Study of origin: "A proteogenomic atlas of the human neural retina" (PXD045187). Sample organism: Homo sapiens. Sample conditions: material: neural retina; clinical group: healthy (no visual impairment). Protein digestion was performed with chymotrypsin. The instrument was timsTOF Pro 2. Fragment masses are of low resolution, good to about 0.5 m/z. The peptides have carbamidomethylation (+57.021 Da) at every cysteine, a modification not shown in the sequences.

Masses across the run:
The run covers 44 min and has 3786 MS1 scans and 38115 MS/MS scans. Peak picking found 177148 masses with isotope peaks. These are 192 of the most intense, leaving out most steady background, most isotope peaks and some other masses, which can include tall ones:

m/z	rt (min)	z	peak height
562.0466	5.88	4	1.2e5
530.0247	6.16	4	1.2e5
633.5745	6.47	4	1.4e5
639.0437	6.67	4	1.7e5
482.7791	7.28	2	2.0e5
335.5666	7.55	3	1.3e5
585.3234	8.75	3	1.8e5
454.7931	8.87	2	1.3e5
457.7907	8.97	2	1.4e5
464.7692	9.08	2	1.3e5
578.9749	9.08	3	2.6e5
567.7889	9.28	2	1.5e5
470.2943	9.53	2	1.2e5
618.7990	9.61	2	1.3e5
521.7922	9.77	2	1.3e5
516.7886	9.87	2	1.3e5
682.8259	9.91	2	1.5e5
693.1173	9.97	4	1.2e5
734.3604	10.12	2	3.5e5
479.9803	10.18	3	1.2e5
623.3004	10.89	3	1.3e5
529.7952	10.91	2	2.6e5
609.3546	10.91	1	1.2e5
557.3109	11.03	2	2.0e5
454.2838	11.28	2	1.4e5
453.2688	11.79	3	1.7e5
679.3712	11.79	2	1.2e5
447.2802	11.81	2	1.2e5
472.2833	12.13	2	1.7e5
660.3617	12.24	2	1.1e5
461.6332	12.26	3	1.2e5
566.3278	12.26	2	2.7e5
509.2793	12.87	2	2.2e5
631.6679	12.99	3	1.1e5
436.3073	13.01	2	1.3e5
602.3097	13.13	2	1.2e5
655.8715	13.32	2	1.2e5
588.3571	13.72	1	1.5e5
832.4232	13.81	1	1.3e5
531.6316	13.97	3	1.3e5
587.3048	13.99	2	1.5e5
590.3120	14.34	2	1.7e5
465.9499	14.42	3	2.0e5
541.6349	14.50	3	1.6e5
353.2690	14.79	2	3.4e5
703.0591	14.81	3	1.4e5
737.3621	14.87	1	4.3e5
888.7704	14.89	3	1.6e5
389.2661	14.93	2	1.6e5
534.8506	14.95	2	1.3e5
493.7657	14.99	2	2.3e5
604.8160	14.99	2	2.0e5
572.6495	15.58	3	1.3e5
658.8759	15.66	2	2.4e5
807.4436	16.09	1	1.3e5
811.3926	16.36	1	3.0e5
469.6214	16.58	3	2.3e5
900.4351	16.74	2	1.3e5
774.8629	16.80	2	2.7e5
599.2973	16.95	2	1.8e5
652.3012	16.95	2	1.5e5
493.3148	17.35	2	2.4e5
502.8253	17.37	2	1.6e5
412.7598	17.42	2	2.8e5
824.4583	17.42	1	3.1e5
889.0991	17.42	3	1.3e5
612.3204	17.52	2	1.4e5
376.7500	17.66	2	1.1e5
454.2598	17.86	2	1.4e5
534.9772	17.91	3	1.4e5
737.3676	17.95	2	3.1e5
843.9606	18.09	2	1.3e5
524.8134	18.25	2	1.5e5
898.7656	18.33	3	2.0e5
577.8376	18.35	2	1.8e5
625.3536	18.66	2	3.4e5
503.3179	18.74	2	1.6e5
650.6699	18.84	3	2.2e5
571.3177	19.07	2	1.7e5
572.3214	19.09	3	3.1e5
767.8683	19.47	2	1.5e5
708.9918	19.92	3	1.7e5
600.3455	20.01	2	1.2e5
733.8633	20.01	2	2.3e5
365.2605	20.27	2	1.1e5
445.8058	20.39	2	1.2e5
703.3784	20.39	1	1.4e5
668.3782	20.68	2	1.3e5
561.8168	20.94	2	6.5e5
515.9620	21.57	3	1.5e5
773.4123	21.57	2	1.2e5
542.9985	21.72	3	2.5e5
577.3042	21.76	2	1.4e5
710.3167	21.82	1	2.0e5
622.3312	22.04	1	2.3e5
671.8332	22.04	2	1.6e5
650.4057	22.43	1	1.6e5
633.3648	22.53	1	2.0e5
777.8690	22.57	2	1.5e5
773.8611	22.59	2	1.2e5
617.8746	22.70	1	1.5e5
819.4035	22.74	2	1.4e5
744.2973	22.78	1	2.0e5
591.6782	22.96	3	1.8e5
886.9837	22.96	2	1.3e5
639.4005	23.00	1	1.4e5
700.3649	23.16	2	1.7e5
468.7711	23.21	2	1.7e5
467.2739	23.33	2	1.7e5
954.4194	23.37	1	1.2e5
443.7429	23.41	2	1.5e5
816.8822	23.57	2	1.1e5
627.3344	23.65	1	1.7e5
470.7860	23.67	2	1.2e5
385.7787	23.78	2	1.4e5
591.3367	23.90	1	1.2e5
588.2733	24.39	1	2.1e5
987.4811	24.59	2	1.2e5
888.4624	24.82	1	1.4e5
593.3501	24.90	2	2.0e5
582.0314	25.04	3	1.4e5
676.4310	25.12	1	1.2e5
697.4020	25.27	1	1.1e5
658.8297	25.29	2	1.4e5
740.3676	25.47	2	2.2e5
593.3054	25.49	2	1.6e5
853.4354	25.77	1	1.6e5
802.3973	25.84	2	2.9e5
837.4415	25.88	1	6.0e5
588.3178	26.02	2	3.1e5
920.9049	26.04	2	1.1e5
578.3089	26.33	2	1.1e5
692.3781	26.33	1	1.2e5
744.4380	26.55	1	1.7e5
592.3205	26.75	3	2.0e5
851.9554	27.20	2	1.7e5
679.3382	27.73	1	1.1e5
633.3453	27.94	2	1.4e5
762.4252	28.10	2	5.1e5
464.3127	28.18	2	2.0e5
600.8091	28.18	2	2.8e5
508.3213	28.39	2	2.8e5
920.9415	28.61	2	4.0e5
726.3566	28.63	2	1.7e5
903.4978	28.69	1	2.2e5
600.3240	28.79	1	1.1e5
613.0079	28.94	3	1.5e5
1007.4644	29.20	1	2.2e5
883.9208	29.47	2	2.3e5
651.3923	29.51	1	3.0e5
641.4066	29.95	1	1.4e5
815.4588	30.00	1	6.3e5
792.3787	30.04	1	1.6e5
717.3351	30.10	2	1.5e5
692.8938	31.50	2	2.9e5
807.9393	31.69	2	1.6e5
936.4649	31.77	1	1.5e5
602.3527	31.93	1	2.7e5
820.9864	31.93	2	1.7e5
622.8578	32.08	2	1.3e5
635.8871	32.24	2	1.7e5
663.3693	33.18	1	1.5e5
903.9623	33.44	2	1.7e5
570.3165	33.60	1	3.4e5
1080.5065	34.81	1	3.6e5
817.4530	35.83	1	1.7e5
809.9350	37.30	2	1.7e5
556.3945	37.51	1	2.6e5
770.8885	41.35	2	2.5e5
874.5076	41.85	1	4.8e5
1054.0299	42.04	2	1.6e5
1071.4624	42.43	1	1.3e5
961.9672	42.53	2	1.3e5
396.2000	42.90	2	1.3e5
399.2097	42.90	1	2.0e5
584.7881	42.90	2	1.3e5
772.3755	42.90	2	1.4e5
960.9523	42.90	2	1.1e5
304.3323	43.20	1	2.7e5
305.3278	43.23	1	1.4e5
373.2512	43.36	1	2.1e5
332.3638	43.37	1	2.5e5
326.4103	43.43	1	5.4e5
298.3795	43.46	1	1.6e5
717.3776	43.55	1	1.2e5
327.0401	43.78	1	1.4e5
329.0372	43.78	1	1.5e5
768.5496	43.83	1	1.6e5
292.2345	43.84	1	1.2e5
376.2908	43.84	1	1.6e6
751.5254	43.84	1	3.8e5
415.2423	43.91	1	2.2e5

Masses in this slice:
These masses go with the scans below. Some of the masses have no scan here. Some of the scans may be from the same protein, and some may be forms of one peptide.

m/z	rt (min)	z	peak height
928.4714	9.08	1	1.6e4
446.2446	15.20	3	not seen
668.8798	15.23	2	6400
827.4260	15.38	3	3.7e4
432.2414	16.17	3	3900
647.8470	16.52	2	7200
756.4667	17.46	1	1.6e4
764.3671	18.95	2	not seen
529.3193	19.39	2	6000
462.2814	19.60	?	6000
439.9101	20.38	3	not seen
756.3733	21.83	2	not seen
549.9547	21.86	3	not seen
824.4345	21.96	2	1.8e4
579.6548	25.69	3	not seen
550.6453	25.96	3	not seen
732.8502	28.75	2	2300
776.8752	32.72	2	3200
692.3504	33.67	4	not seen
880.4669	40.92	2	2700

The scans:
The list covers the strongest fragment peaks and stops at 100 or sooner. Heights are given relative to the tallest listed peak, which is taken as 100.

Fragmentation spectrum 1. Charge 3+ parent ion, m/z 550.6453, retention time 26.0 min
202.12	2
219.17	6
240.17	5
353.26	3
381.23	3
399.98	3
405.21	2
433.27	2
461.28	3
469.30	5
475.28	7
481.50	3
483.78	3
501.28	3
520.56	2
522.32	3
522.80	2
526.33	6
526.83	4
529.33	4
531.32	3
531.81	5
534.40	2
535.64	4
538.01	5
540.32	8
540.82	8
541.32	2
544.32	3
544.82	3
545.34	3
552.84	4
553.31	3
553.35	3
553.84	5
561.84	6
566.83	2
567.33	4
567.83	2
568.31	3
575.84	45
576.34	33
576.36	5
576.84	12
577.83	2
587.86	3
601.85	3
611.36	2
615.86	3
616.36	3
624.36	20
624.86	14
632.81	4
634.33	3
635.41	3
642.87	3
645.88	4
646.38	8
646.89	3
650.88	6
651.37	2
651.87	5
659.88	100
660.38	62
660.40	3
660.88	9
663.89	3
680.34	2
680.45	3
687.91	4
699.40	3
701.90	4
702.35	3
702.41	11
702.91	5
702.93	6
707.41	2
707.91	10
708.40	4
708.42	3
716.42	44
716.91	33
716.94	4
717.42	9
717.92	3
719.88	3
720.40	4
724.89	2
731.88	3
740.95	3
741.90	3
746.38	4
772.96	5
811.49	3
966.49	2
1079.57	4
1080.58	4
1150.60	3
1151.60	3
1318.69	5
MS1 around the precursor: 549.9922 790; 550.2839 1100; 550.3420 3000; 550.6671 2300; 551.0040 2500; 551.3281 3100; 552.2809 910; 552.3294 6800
Assigned peaks: 219.17 (y2), 966.49 (b9), 1079.57 (b10), 540.32 (b10++), 1150.60 (b11), 575.84 (b11++), 624.36 (b12++), 1318.69 (b13), 659.88 (b13++), 716.42 (b14++), 646.38 (b6-H2O)
Leading candidate: KAVDHINSTIAPALIS (99%)
Protein: Gamma-enolase (ENO2, P09104)

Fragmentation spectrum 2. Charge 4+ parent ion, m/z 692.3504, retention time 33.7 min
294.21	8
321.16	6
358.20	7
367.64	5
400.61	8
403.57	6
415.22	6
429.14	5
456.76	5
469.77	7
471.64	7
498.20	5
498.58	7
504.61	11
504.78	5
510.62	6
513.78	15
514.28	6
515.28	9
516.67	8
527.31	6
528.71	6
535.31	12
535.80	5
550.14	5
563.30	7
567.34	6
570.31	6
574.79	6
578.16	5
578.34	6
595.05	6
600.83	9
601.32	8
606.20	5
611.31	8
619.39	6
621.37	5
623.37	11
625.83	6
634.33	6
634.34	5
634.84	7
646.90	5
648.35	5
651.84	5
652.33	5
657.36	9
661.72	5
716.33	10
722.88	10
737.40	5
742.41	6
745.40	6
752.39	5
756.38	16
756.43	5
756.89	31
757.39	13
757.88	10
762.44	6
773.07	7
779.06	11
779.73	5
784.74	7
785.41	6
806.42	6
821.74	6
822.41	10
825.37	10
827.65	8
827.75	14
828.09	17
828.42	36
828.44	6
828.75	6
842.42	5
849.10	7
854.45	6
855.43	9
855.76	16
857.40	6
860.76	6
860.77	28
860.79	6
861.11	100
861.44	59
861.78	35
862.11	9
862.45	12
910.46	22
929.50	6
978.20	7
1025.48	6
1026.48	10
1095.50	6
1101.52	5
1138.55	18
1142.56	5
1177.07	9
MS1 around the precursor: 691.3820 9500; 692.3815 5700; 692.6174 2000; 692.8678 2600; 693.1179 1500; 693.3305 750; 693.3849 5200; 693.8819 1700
Assigned peaks: 294.21 (y2), 623.37 (y5), 752.39 (y6), 910.46 (y8), 1025.48 (y9), 1138.55 (y10), 756.38 (y13++), 1177.07 (y20++), 828.09 (y21+++), 415.22 (b4), 400.61 (b7++), 1142.56 (b10), 825.37 (b22+++), 861.11 (y22+++ or y15-H2O++)
Leading candidate: SVVEQEKLDNLMLELDGTENKSKF (99%)
Protein: Gamma-enolase (ENO2, P09104)

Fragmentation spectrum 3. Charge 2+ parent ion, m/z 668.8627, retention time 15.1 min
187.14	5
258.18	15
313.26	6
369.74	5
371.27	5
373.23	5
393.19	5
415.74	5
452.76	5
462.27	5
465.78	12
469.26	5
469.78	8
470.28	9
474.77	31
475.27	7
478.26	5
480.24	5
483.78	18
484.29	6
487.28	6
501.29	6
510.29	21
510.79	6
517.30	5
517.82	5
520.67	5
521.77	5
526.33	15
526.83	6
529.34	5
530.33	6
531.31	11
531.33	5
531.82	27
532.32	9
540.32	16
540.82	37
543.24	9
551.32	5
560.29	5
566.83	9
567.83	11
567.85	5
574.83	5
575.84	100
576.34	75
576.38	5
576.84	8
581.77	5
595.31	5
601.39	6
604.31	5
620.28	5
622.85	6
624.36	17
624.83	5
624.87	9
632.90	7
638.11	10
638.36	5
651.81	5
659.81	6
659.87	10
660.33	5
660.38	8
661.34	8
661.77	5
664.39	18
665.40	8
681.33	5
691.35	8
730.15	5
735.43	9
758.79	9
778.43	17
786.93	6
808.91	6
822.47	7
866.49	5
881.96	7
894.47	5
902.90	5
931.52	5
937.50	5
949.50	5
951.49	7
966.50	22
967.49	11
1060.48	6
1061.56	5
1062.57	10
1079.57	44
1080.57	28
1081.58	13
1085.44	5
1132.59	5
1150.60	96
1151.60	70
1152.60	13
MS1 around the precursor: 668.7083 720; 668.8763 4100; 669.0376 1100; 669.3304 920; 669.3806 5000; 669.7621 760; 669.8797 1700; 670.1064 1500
Against scan 1, the neutral mass is about 313.20 Da lighter. Shared peaks include scan 1's b9, b10, b10++, b11, b11++ and b12++.
Assigned peaks: 187.14 (y2), 258.18 (y3), 371.27 (y4), 462.27 (y9++), 551.32 (b5), 664.39 (b6), 778.43 (b7), 966.50 (b9), 483.78 (b9++), 1079.57 (b10), 540.32 (b10++), 1150.60 (b11), 575.84 (b11++), 624.36 (b12++), 949.50 (b9-NH3), 474.77 (b9-H2O++), 1062.57 (b10-NH3), 1132.59 (b11-H2O), 659.87 (precursor-H2O++), 665.40 (b6 M+1), 967.49 (b9 M+1), 1080.57 (b10 M+1), 1151.60 (b11 M+1)
Leading candidate: KAVDHINSTIAPA (99%)
Protein: Gamma-enolase (ENO2, P09104)

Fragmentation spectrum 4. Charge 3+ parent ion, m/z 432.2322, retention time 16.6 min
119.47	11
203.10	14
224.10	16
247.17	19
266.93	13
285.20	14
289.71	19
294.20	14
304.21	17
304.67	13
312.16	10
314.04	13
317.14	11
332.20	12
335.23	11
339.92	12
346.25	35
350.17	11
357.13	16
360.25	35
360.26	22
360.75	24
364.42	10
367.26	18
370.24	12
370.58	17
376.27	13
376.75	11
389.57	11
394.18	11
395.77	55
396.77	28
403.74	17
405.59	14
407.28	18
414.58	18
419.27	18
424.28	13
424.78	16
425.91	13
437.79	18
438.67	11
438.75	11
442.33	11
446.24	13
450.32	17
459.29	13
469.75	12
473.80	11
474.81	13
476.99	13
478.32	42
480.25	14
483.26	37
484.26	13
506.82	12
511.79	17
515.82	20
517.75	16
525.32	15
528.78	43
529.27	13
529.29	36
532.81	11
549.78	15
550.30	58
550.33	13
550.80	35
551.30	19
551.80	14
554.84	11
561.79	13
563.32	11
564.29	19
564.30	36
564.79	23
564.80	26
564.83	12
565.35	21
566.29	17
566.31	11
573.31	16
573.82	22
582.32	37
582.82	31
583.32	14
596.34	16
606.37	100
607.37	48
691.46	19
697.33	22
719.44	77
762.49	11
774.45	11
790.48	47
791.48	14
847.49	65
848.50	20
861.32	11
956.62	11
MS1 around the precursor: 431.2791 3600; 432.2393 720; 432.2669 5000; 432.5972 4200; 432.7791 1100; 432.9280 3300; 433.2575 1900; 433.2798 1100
Assigned peaks: 247.17 (y2), 294.20 (b2), 407.28 (b3), 478.32 (b4), 606.37 (b5), 719.44 (b6), 360.25 (b6++), 790.48 (b7), 395.77 (b7++), 847.49 (b8), 424.28 (b8++), 582.32 (b11++), 607.37 (b5 M+1), 791.48 (b7 M+1), 848.50 (b8 M+1)
Leading candidate: RHIAQLAGNSDL (99%)
Protein: Gamma-enolase (ENO2, P09104)

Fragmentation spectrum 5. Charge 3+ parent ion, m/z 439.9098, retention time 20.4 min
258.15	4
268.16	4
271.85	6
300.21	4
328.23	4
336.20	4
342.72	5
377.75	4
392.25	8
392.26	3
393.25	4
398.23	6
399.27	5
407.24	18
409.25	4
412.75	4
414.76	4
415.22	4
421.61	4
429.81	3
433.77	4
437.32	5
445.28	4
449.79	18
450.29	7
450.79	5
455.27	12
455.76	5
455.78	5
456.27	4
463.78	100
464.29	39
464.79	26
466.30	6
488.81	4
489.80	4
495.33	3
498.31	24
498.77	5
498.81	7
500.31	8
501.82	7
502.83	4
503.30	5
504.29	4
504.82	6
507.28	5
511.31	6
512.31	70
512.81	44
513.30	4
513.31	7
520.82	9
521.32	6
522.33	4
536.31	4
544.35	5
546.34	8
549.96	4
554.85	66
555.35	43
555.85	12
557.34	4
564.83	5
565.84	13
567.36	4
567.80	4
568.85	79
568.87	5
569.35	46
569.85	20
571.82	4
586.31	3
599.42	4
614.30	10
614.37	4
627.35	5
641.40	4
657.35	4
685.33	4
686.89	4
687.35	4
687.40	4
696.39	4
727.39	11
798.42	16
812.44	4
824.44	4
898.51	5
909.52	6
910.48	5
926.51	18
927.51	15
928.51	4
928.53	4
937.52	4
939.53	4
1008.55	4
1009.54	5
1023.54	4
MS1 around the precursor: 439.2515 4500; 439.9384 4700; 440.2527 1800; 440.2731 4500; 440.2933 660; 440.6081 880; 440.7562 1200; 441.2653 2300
Assigned peaks: 392.25 (y3), 328.23 (b4), 407.24 (b8++), 926.51 (b9), 463.78 (b9++), 1023.54 (b10), 512.31 (b10++), 568.85 (b11++)
Leading candidate: KAGAAERELPLY (99%)
Protein: Gamma-enolase (ENO2, P09104)

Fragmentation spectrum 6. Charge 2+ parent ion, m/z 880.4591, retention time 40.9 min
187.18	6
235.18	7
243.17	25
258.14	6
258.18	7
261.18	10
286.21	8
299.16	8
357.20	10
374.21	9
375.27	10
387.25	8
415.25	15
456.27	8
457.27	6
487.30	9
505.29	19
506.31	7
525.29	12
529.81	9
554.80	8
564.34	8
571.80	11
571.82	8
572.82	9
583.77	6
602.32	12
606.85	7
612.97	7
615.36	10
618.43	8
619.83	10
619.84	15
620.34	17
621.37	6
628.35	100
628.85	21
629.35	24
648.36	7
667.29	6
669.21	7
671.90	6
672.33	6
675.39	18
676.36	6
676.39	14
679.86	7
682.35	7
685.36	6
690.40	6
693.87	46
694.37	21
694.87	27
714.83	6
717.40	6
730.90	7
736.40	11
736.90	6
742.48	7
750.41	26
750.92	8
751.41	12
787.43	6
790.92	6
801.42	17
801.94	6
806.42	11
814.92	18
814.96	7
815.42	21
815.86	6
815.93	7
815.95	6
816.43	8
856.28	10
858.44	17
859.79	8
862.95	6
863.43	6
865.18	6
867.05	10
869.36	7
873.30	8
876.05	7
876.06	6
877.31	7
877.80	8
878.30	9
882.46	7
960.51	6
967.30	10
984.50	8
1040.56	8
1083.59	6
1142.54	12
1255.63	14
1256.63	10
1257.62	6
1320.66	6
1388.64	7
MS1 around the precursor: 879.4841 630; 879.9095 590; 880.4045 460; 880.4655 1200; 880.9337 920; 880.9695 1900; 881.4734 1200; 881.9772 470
Assigned peaks: 261.18 (y2), 374.21 (y3), 505.29 (y4), 618.43 (y5), 960.51 (y8), 787.43 (y13++), 187.18 (b2), 286.21 (b3), 415.25 (b4), 672.33 (b6), 1142.54 (b10), 571.80 (b10++), 1255.63 (b11), 628.35 (b11++), 693.87 (b12++), 750.41 (b13++), 814.92 (b14++), 243.17 (y2-H2O), 487.30 (y4-H2O), 525.29 (b5-H2O), 258.18 (a3), 387.25 (a4), 506.31 (y4 M+1), 1256.63 (b11 M+1)
Leading candidate: SVVEQEKLDNLMLEL (99%)
Protein: Gamma-enolase (ENO2, P09104)

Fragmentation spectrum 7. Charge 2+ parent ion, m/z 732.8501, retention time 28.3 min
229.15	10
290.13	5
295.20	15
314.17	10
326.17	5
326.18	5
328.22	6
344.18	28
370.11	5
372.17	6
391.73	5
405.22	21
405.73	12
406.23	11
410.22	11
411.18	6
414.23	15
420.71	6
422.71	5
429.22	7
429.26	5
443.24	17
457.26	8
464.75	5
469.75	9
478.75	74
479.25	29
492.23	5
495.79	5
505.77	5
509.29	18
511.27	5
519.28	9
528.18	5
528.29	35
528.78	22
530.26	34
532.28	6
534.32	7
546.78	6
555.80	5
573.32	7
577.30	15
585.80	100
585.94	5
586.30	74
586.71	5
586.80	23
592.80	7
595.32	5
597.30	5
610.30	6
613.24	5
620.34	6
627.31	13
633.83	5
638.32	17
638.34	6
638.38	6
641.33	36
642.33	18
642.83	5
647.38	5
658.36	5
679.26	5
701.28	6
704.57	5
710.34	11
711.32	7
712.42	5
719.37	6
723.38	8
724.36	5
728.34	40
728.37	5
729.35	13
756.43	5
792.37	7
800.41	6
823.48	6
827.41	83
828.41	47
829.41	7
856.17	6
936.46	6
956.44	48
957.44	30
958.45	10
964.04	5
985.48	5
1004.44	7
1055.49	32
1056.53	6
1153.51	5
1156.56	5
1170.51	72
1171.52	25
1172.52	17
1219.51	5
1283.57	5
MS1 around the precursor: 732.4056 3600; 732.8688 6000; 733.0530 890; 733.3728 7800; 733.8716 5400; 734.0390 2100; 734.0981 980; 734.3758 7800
Assigned peaks: 295.20 (y2), 410.22 (y3), 509.29 (y4), 638.32 (y5), 530.26 (b5), 627.31 (b6), 314.17 (b6++), 728.34 (b7), 827.41 (b8), 414.23 (b8++), 956.44 (b9), 478.75 (b9++), 1055.49 (b10), 528.29 (b10++), 1170.51 (b11), 585.80 (b11++), 1283.57 (b12), 620.34 (y5-H2O), 719.37 (y6-H2O), 610.30 (b6-NH3), 710.34 (b7-H2O), 1153.51 (b11-NH3), 828.41 (b8 M+1), 957.44 (b9 M+1), 1056.53 (b10 M+1), 1171.52 (b11 M+1)
Leading candidate: DSRGNPTVEVDLY (99%)
Protein: Gamma-enolase (ENO2, P09104)

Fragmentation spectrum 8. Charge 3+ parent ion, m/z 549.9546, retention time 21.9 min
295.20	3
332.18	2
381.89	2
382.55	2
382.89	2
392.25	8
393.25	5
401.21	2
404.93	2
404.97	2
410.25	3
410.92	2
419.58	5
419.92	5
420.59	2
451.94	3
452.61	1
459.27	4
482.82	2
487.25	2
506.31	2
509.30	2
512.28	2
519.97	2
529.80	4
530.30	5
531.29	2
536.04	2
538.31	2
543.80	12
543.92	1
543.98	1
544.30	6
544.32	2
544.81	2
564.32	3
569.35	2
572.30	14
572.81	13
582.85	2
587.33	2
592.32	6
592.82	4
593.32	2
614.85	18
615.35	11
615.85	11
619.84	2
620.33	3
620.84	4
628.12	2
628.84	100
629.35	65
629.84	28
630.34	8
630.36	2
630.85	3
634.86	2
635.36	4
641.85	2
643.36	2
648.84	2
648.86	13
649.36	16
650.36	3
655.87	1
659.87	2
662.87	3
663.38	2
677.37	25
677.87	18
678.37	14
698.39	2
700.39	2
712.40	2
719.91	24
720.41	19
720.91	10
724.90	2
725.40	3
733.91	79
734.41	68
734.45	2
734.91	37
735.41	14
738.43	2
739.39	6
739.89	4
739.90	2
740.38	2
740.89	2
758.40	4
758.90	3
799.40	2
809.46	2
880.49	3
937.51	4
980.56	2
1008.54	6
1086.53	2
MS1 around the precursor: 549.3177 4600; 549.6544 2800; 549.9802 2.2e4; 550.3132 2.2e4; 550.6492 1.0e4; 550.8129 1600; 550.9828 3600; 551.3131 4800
Against scan 5, the neutral mass is about 330.13 Da heavier. Shared peaks include that scan's y3. Moved by the same mass, divided by the ion's charge: that scan's b8++ to 572.30 (b11++ here), b9++ to 628.84 (b12++ here), b10++ to 677.37 (b13++ here), b11++ to 733.91 (b14++ here).
Assigned peaks: 295.20 (y2), 392.25 (y3), 739.39 (y13++), 459.27 (b4), 530.30 (b5), 587.33 (b6), 572.30 (b11++), 628.84 (b12++), 677.37 (b13++), 733.91 (b14++), 569.35 (b6-H2O)
Leading candidate: AVCKAGAAERELPLY (99%)
Protein: Gamma-enolase (ENO2, P09104)

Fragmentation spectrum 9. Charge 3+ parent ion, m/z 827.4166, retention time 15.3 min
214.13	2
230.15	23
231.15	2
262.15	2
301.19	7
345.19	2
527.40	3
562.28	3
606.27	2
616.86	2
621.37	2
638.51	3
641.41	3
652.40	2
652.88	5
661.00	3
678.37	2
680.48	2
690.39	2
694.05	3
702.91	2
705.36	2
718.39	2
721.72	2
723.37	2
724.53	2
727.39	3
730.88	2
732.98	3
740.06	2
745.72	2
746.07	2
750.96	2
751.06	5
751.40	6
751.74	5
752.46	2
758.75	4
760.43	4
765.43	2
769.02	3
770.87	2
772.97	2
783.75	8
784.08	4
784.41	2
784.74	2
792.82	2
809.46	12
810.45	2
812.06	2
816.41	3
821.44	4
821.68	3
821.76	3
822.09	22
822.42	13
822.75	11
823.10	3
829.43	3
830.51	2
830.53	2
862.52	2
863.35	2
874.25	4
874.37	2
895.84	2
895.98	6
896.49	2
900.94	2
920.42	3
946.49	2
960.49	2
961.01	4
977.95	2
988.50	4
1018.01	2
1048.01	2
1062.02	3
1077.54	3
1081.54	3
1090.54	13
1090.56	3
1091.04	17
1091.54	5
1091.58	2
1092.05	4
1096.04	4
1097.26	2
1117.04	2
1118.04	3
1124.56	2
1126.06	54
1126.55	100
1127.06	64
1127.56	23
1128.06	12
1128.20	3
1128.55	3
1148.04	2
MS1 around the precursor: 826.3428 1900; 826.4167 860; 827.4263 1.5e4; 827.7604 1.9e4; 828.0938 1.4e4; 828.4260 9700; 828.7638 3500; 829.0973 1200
Assigned peaks: 230.15 (y2), 301.19 (y3), 562.28 (y6), 863.35 (y9), 920.42 (y18++), 1148.04 (y22++), 641.41 (b6), 702.91 (b13++), 809.46 (b15++), 988.50 (b19++), 1091.04 (b21++), 1126.55 (b22++), 783.75 (b23+++)
Leading candidate: KGVIKDKYGKDATNVGDEGGFAPN (99%)
Protein: Gamma-enolase (ENO2, P09104)

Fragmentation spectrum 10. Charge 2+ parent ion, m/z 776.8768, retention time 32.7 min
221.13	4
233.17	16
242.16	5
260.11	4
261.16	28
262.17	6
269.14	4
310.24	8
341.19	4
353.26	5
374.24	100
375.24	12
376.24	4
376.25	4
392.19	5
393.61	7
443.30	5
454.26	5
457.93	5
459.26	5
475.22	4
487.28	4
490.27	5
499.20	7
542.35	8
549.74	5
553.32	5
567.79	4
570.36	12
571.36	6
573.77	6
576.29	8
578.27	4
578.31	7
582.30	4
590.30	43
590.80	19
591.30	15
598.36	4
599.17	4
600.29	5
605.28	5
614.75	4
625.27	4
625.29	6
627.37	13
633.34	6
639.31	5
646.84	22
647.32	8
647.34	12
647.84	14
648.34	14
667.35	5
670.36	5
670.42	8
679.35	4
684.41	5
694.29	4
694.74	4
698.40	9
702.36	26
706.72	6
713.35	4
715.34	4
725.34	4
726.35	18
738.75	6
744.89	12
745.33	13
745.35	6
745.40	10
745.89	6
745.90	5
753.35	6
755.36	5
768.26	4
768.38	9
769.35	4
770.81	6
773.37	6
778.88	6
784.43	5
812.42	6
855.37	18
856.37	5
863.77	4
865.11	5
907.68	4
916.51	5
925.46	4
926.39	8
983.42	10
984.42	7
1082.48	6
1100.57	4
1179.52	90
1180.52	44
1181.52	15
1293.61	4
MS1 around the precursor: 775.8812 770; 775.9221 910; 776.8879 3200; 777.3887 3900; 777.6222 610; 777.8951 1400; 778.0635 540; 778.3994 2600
Assigned peaks: 221.13 (y2), 639.31 (y5), 726.35 (y6), 855.37 (y7), 926.39 (y8), 983.42 (y9), 1082.48 (y10), 1179.52 (y11), 590.30 (y11++), 646.84 (y12++), 261.16 (b2), 374.24 (b3), 570.36 (b5), 627.37 (b6), 698.40 (b7), 702.36 (b13++), 475.22 (y4-NH3), 233.17 (a2), 443.30 (a4), 542.35 (a5), 670.42 (a7), 375.24 (b3 M+1), 571.36 (b5 M+1), 856.37 (y7 M+1), 984.42 (y9 M+1), 1180.52 (y11 M+1)
Leading candidate: M[Oxidation]ILPVGAESFRDAM (99%)
Protein: Gamma-enolase (ENO2, P09104)

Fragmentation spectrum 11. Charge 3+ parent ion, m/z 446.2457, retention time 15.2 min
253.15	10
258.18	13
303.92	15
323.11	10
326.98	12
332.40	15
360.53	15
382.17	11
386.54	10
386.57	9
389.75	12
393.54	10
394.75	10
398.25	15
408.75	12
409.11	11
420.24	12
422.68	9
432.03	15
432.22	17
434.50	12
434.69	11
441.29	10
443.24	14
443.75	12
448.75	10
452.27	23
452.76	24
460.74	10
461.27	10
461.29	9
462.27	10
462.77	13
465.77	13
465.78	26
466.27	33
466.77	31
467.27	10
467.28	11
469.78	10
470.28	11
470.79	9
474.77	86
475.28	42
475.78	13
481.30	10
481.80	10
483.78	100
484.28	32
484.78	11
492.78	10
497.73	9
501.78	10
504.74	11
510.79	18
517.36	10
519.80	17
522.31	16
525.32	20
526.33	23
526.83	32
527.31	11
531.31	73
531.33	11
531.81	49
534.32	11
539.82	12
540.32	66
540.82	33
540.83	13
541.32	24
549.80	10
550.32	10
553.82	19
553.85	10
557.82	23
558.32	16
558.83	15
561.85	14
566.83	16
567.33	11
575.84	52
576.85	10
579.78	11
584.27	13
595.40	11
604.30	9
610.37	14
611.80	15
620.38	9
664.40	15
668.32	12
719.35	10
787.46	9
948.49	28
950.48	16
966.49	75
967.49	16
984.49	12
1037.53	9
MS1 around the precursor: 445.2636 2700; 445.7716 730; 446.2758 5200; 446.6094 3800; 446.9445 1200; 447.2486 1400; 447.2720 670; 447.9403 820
Same neutral mass as scan 3, at another charge and at about the same time. Recurring here: scan 3's b6, b9, b9++, b10++, b11++ and y3.
Assigned peaks: 258.18 (y3), 519.80 (y10++), 664.40 (b6), 389.75 (b7++), 966.49 (b9), 483.78 (b9++), 540.32 (b10++), 575.84 (b11++), 474.77 (b9-H2O++), 531.31 (b10-H2O++), 967.49 (b9 M+1)
Leading candidate: KAVDHINSTIAPA (99%)
Protein: Gamma-enolase (ENO2, P09104)

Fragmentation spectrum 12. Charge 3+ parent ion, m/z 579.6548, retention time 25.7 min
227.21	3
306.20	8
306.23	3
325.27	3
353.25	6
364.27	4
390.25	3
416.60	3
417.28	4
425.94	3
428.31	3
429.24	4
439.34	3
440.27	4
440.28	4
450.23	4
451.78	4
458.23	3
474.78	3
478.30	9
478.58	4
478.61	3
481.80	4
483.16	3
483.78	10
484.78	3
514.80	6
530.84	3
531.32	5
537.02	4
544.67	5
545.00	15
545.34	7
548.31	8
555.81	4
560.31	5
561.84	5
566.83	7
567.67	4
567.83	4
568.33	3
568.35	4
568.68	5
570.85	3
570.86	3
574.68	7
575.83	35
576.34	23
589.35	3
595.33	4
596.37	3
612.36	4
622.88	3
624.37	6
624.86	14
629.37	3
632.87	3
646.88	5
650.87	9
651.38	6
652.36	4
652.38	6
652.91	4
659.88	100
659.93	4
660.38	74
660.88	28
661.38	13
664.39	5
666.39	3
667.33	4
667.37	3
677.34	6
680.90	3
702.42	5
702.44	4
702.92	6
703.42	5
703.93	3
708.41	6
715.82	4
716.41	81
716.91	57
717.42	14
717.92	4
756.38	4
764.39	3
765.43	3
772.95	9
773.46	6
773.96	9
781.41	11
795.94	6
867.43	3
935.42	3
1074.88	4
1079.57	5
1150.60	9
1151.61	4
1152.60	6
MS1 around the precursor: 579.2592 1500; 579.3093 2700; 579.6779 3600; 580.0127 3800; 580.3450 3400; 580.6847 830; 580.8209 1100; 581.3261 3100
Relative to scan 1, the neutral mass is about 87.03 Da heavier. Shared peaks include scan 1's b10, b11, b11++, b13++ and b14++. Shifted by that mass: that scan's y2 to 306.20 (y3 here).
Assigned peaks: 306.20 (y3), 664.39 (b6), 483.78 (b9++), 1079.57 (b10), 1150.60 (b11), 575.83 (b11++), 659.88 (b13++), 716.41 (b14++), 478.30 (b14+++), 772.95 (b15++), 545.00 (b16+++), 650.87 (b13-H2O++), 1151.61 (b11 M+1)
Leading candidate: KAVDHINSTIAPALISS (99%)
Protein: Gamma-enolase (ENO2, P09104)

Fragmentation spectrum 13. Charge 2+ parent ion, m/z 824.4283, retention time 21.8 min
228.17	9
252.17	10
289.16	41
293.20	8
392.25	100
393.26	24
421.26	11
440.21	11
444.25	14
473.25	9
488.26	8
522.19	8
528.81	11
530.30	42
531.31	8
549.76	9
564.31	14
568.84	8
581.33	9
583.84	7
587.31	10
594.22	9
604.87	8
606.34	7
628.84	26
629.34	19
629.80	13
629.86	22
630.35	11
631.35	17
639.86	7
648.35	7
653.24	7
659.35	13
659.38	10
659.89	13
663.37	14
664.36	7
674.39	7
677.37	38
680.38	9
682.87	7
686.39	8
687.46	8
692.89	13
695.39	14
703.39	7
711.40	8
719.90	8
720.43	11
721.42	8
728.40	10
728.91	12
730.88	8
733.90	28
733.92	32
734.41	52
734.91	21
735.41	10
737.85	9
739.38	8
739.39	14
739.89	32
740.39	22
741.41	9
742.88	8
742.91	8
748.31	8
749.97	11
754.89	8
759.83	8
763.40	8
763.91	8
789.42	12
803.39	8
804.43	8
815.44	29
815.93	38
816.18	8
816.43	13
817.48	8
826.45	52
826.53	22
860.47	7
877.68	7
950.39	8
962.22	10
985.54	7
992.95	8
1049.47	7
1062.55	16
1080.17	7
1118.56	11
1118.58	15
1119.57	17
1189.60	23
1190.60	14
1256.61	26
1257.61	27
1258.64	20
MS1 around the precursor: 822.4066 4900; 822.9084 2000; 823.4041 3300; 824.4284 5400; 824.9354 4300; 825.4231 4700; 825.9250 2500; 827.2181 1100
Same neutral mass as scan 8, at another charge and at about the same time. Recurring here: scan 8's b5, b6, b13++, b14++, y3 and y13++.
Assigned peaks: 392.25 (y3), 1118.58 (y10), 1189.60 (y11), 659.35 (y12++), 739.39 (y13++), 530.30 (b5), 587.31 (b6), 1256.61 (b12), 677.37 (b13++), 733.92 (b14++), 488.26 (y4-NH3), 711.40 (b8-H2O), 815.44 (precursor-H2O++), 393.26 (y3 M+1), 531.31 (b5 M+1), 1190.60 (y11 M+1)
Leading candidate: AVCKAGAAERELPLY (99%)
Protein: Gamma-enolase (ENO2, P09104)

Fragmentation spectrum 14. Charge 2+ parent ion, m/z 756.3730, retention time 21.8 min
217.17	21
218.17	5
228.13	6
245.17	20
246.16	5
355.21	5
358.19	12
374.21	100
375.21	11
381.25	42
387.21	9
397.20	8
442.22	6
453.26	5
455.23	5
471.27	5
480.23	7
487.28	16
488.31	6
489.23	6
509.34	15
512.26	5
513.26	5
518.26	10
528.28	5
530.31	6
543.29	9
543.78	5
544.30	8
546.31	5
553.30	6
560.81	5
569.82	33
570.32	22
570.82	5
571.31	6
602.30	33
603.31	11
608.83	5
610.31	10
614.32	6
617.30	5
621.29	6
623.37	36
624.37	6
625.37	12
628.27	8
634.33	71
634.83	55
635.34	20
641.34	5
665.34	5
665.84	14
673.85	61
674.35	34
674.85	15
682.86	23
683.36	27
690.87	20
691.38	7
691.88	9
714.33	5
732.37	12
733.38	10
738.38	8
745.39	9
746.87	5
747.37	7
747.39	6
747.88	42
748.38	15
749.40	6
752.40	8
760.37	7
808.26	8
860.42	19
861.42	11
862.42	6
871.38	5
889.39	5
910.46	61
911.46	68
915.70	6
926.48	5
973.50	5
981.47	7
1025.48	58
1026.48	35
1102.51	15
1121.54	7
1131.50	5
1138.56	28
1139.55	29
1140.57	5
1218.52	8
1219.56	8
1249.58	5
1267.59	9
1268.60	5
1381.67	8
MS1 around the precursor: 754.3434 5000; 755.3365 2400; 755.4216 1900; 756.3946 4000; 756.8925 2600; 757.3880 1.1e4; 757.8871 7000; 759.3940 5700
Assigned peaks: 381.25 (y3), 509.34 (y4), 623.37 (y5), 752.40 (y6), 910.46 (y8), 1025.48 (y9), 1138.56 (y10), 569.82 (y10++), 1267.59 (y11), 634.33 (y11++), 690.87 (y12++), 245.17 (b2), 374.21 (b3), 487.28 (b4), 602.30 (b5), 760.37 (b7), 889.39 (b8), 1131.50 (b10), 1218.52 (b11), 673.85 (b12++), 1121.54 (y10-NH3), 1249.58 (y11-H2O), 625.37 (y11-H2O++), 641.34 (b6-H2O), 871.38 (b8-H2O), 217.17 (a2), 732.37 (a7), 747.37 (precursor-H2O++), 375.21 (b3 M+1), 488.31 (b4 M+1), 603.31 (b5 M+1), 624.37 (y5 M+1), 1026.48 (y9 M+1), 1268.60 (y11 M+1)
Leading candidate: MLELDGTENKSKF (50%) / MIELDGTENKSKF (50%)
Mass alone cannot separate the I and L versions.
Protein: Gamma-enolase (ENO2, P09104) (or a close relative)

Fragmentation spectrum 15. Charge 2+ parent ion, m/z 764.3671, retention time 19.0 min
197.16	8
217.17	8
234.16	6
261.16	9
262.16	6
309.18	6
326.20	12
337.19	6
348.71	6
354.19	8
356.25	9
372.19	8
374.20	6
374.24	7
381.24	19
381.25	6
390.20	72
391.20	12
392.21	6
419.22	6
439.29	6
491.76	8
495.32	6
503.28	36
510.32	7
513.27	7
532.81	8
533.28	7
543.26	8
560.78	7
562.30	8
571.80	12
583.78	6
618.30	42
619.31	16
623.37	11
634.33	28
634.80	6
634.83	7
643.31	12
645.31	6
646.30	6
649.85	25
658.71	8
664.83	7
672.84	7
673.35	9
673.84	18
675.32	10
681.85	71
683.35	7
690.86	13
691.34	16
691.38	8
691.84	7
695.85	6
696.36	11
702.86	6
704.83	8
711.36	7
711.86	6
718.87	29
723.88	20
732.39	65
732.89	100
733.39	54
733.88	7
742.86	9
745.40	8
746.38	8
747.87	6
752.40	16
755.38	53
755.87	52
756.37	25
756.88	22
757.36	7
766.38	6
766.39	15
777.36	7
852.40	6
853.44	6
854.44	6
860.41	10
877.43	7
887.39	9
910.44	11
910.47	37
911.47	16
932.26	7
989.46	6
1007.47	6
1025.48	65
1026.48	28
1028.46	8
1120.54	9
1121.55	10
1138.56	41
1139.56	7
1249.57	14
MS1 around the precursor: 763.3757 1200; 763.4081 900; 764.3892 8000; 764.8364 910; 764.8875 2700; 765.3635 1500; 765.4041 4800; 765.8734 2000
Assigned peaks: 381.24 (y3), 623.37 (y5), 752.40 (y6), 910.47 (y8), 1025.48 (y9), 513.27 (y9++), 1138.56 (y10), 634.33 (y11++), 691.34 (y12++), 261.16 (b2), 390.20 (b3), 503.28 (b4), 618.30 (b5), 675.32 (b6), 1007.47 (y9-H2O), 1120.54 (y10-H2O), 1121.55 (y10-NH3), 1249.57 (y11-H2O), 372.19 (b3-H2O), 887.39 (b8-H2O), 877.43 (a8), 681.85 (b12++ or y12-H2O++), 755.38 (precursor-H2O++), 391.20 (b3 M+1), 619.31 (b5 M+1), 911.47 (y8 M+1), 1026.48 (y9 M+1), 1139.56 (y10 M+1)
Leading candidate: M[Oxidation]LELDGTENKSKF (50%) / M[Oxidation]IELDGTENKSKF (50%)
Mass alone cannot separate the I and L versions.
Protein: Gamma-enolase (ENO2, P09104) (or a close relative)

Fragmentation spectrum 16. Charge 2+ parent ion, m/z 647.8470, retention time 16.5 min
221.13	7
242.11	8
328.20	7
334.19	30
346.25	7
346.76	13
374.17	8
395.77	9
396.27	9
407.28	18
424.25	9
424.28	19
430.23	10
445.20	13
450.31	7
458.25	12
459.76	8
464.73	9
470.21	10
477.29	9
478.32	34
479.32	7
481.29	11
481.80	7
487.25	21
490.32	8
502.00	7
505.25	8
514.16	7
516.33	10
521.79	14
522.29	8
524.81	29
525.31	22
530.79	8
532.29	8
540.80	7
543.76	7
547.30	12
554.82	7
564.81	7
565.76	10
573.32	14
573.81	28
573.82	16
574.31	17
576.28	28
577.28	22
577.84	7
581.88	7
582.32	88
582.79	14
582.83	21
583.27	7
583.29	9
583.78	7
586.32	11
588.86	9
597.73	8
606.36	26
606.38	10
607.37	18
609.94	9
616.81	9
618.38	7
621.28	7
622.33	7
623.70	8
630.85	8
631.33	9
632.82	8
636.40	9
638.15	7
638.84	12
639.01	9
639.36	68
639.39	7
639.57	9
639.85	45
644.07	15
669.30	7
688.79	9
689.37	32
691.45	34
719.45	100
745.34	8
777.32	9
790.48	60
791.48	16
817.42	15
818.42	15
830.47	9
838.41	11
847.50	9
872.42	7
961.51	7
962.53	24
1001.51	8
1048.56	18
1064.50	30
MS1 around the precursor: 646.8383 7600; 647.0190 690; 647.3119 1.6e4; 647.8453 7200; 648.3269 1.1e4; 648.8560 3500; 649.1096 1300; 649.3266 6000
Same neutral mass as scan 4, at another charge and at about the same time. The peaks in common include that scan's b3, b4, b5, b6, b7, b8 and b11++.
Assigned peaks: 334.19 (y3), 505.25 (y5), 576.28 (y6), 689.37 (y7), 817.42 (y8), 1001.51 (y10), 407.28 (b3), 478.32 (b4), 606.36 (b5), 719.45 (b6), 790.48 (b7), 847.50 (b8), 961.51 (b9), 1048.56 (b10), 582.32 (b11++), 430.23 (y4-H2O), 487.25 (y5-H2O), 830.47 (b8-NH3), 450.31 (a4), 638.84 (precursor-H2O++), 479.32 (b4 M+1), 791.48 (b7 M+1)
Leading candidate: RHIAQLAGNSDL (99%)
Protein: Gamma-enolase (ENO2, P09104)

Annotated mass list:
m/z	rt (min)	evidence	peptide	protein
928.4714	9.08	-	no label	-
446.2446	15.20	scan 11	KAVDHINSTIAPA	ENO2
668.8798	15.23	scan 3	KAVDHINSTIAPA	ENO2
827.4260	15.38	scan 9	KGVIKDKYGKDATNVGDEGGFAPN	ENO2
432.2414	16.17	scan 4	RHIAQLAGNSDL	ENO2
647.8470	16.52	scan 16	RHIAQLAGNSDL	ENO2
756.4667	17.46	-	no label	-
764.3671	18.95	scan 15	M[Oxidation]LELDGTENKSKF (I or L uncertain)	ENO2 (or a close relative)
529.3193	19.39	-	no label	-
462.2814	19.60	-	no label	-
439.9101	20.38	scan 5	KAGAAERELPLY	ENO2
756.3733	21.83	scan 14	MLELDGTENKSKF (I or L uncertain)	ENO2 (or a close relative)
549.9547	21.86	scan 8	AVCKAGAAERELPLY	ENO2
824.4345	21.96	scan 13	AVCKAGAAERELPLY	ENO2
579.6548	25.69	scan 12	KAVDHINSTIAPALISS	ENO2
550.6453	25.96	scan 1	KAVDHINSTIAPALIS	ENO2
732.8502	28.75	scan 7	DSRGNPTVEVDLY	ENO2
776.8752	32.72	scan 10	M[Oxidation]ILPVGAESFRDAM	ENO2
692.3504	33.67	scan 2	SVVEQEKLDNLMLELDGTENKSKF	ENO2
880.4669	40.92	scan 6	SVVEQEKLDNLMLEL	ENO2

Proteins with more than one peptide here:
- Scans 1, 2, 3, 4, 5, 6, 7, 8, 9, 10, 11, 12, 13, 14, 15 and 16: 12 peptides of Gamma-enolase (ENO2, P09104). These scans cover residues 13-25, 64-80, 83-106, 117-143, 169-182 and 193-216 of its 434 residues. 1 of the peptides could also come from a close relative.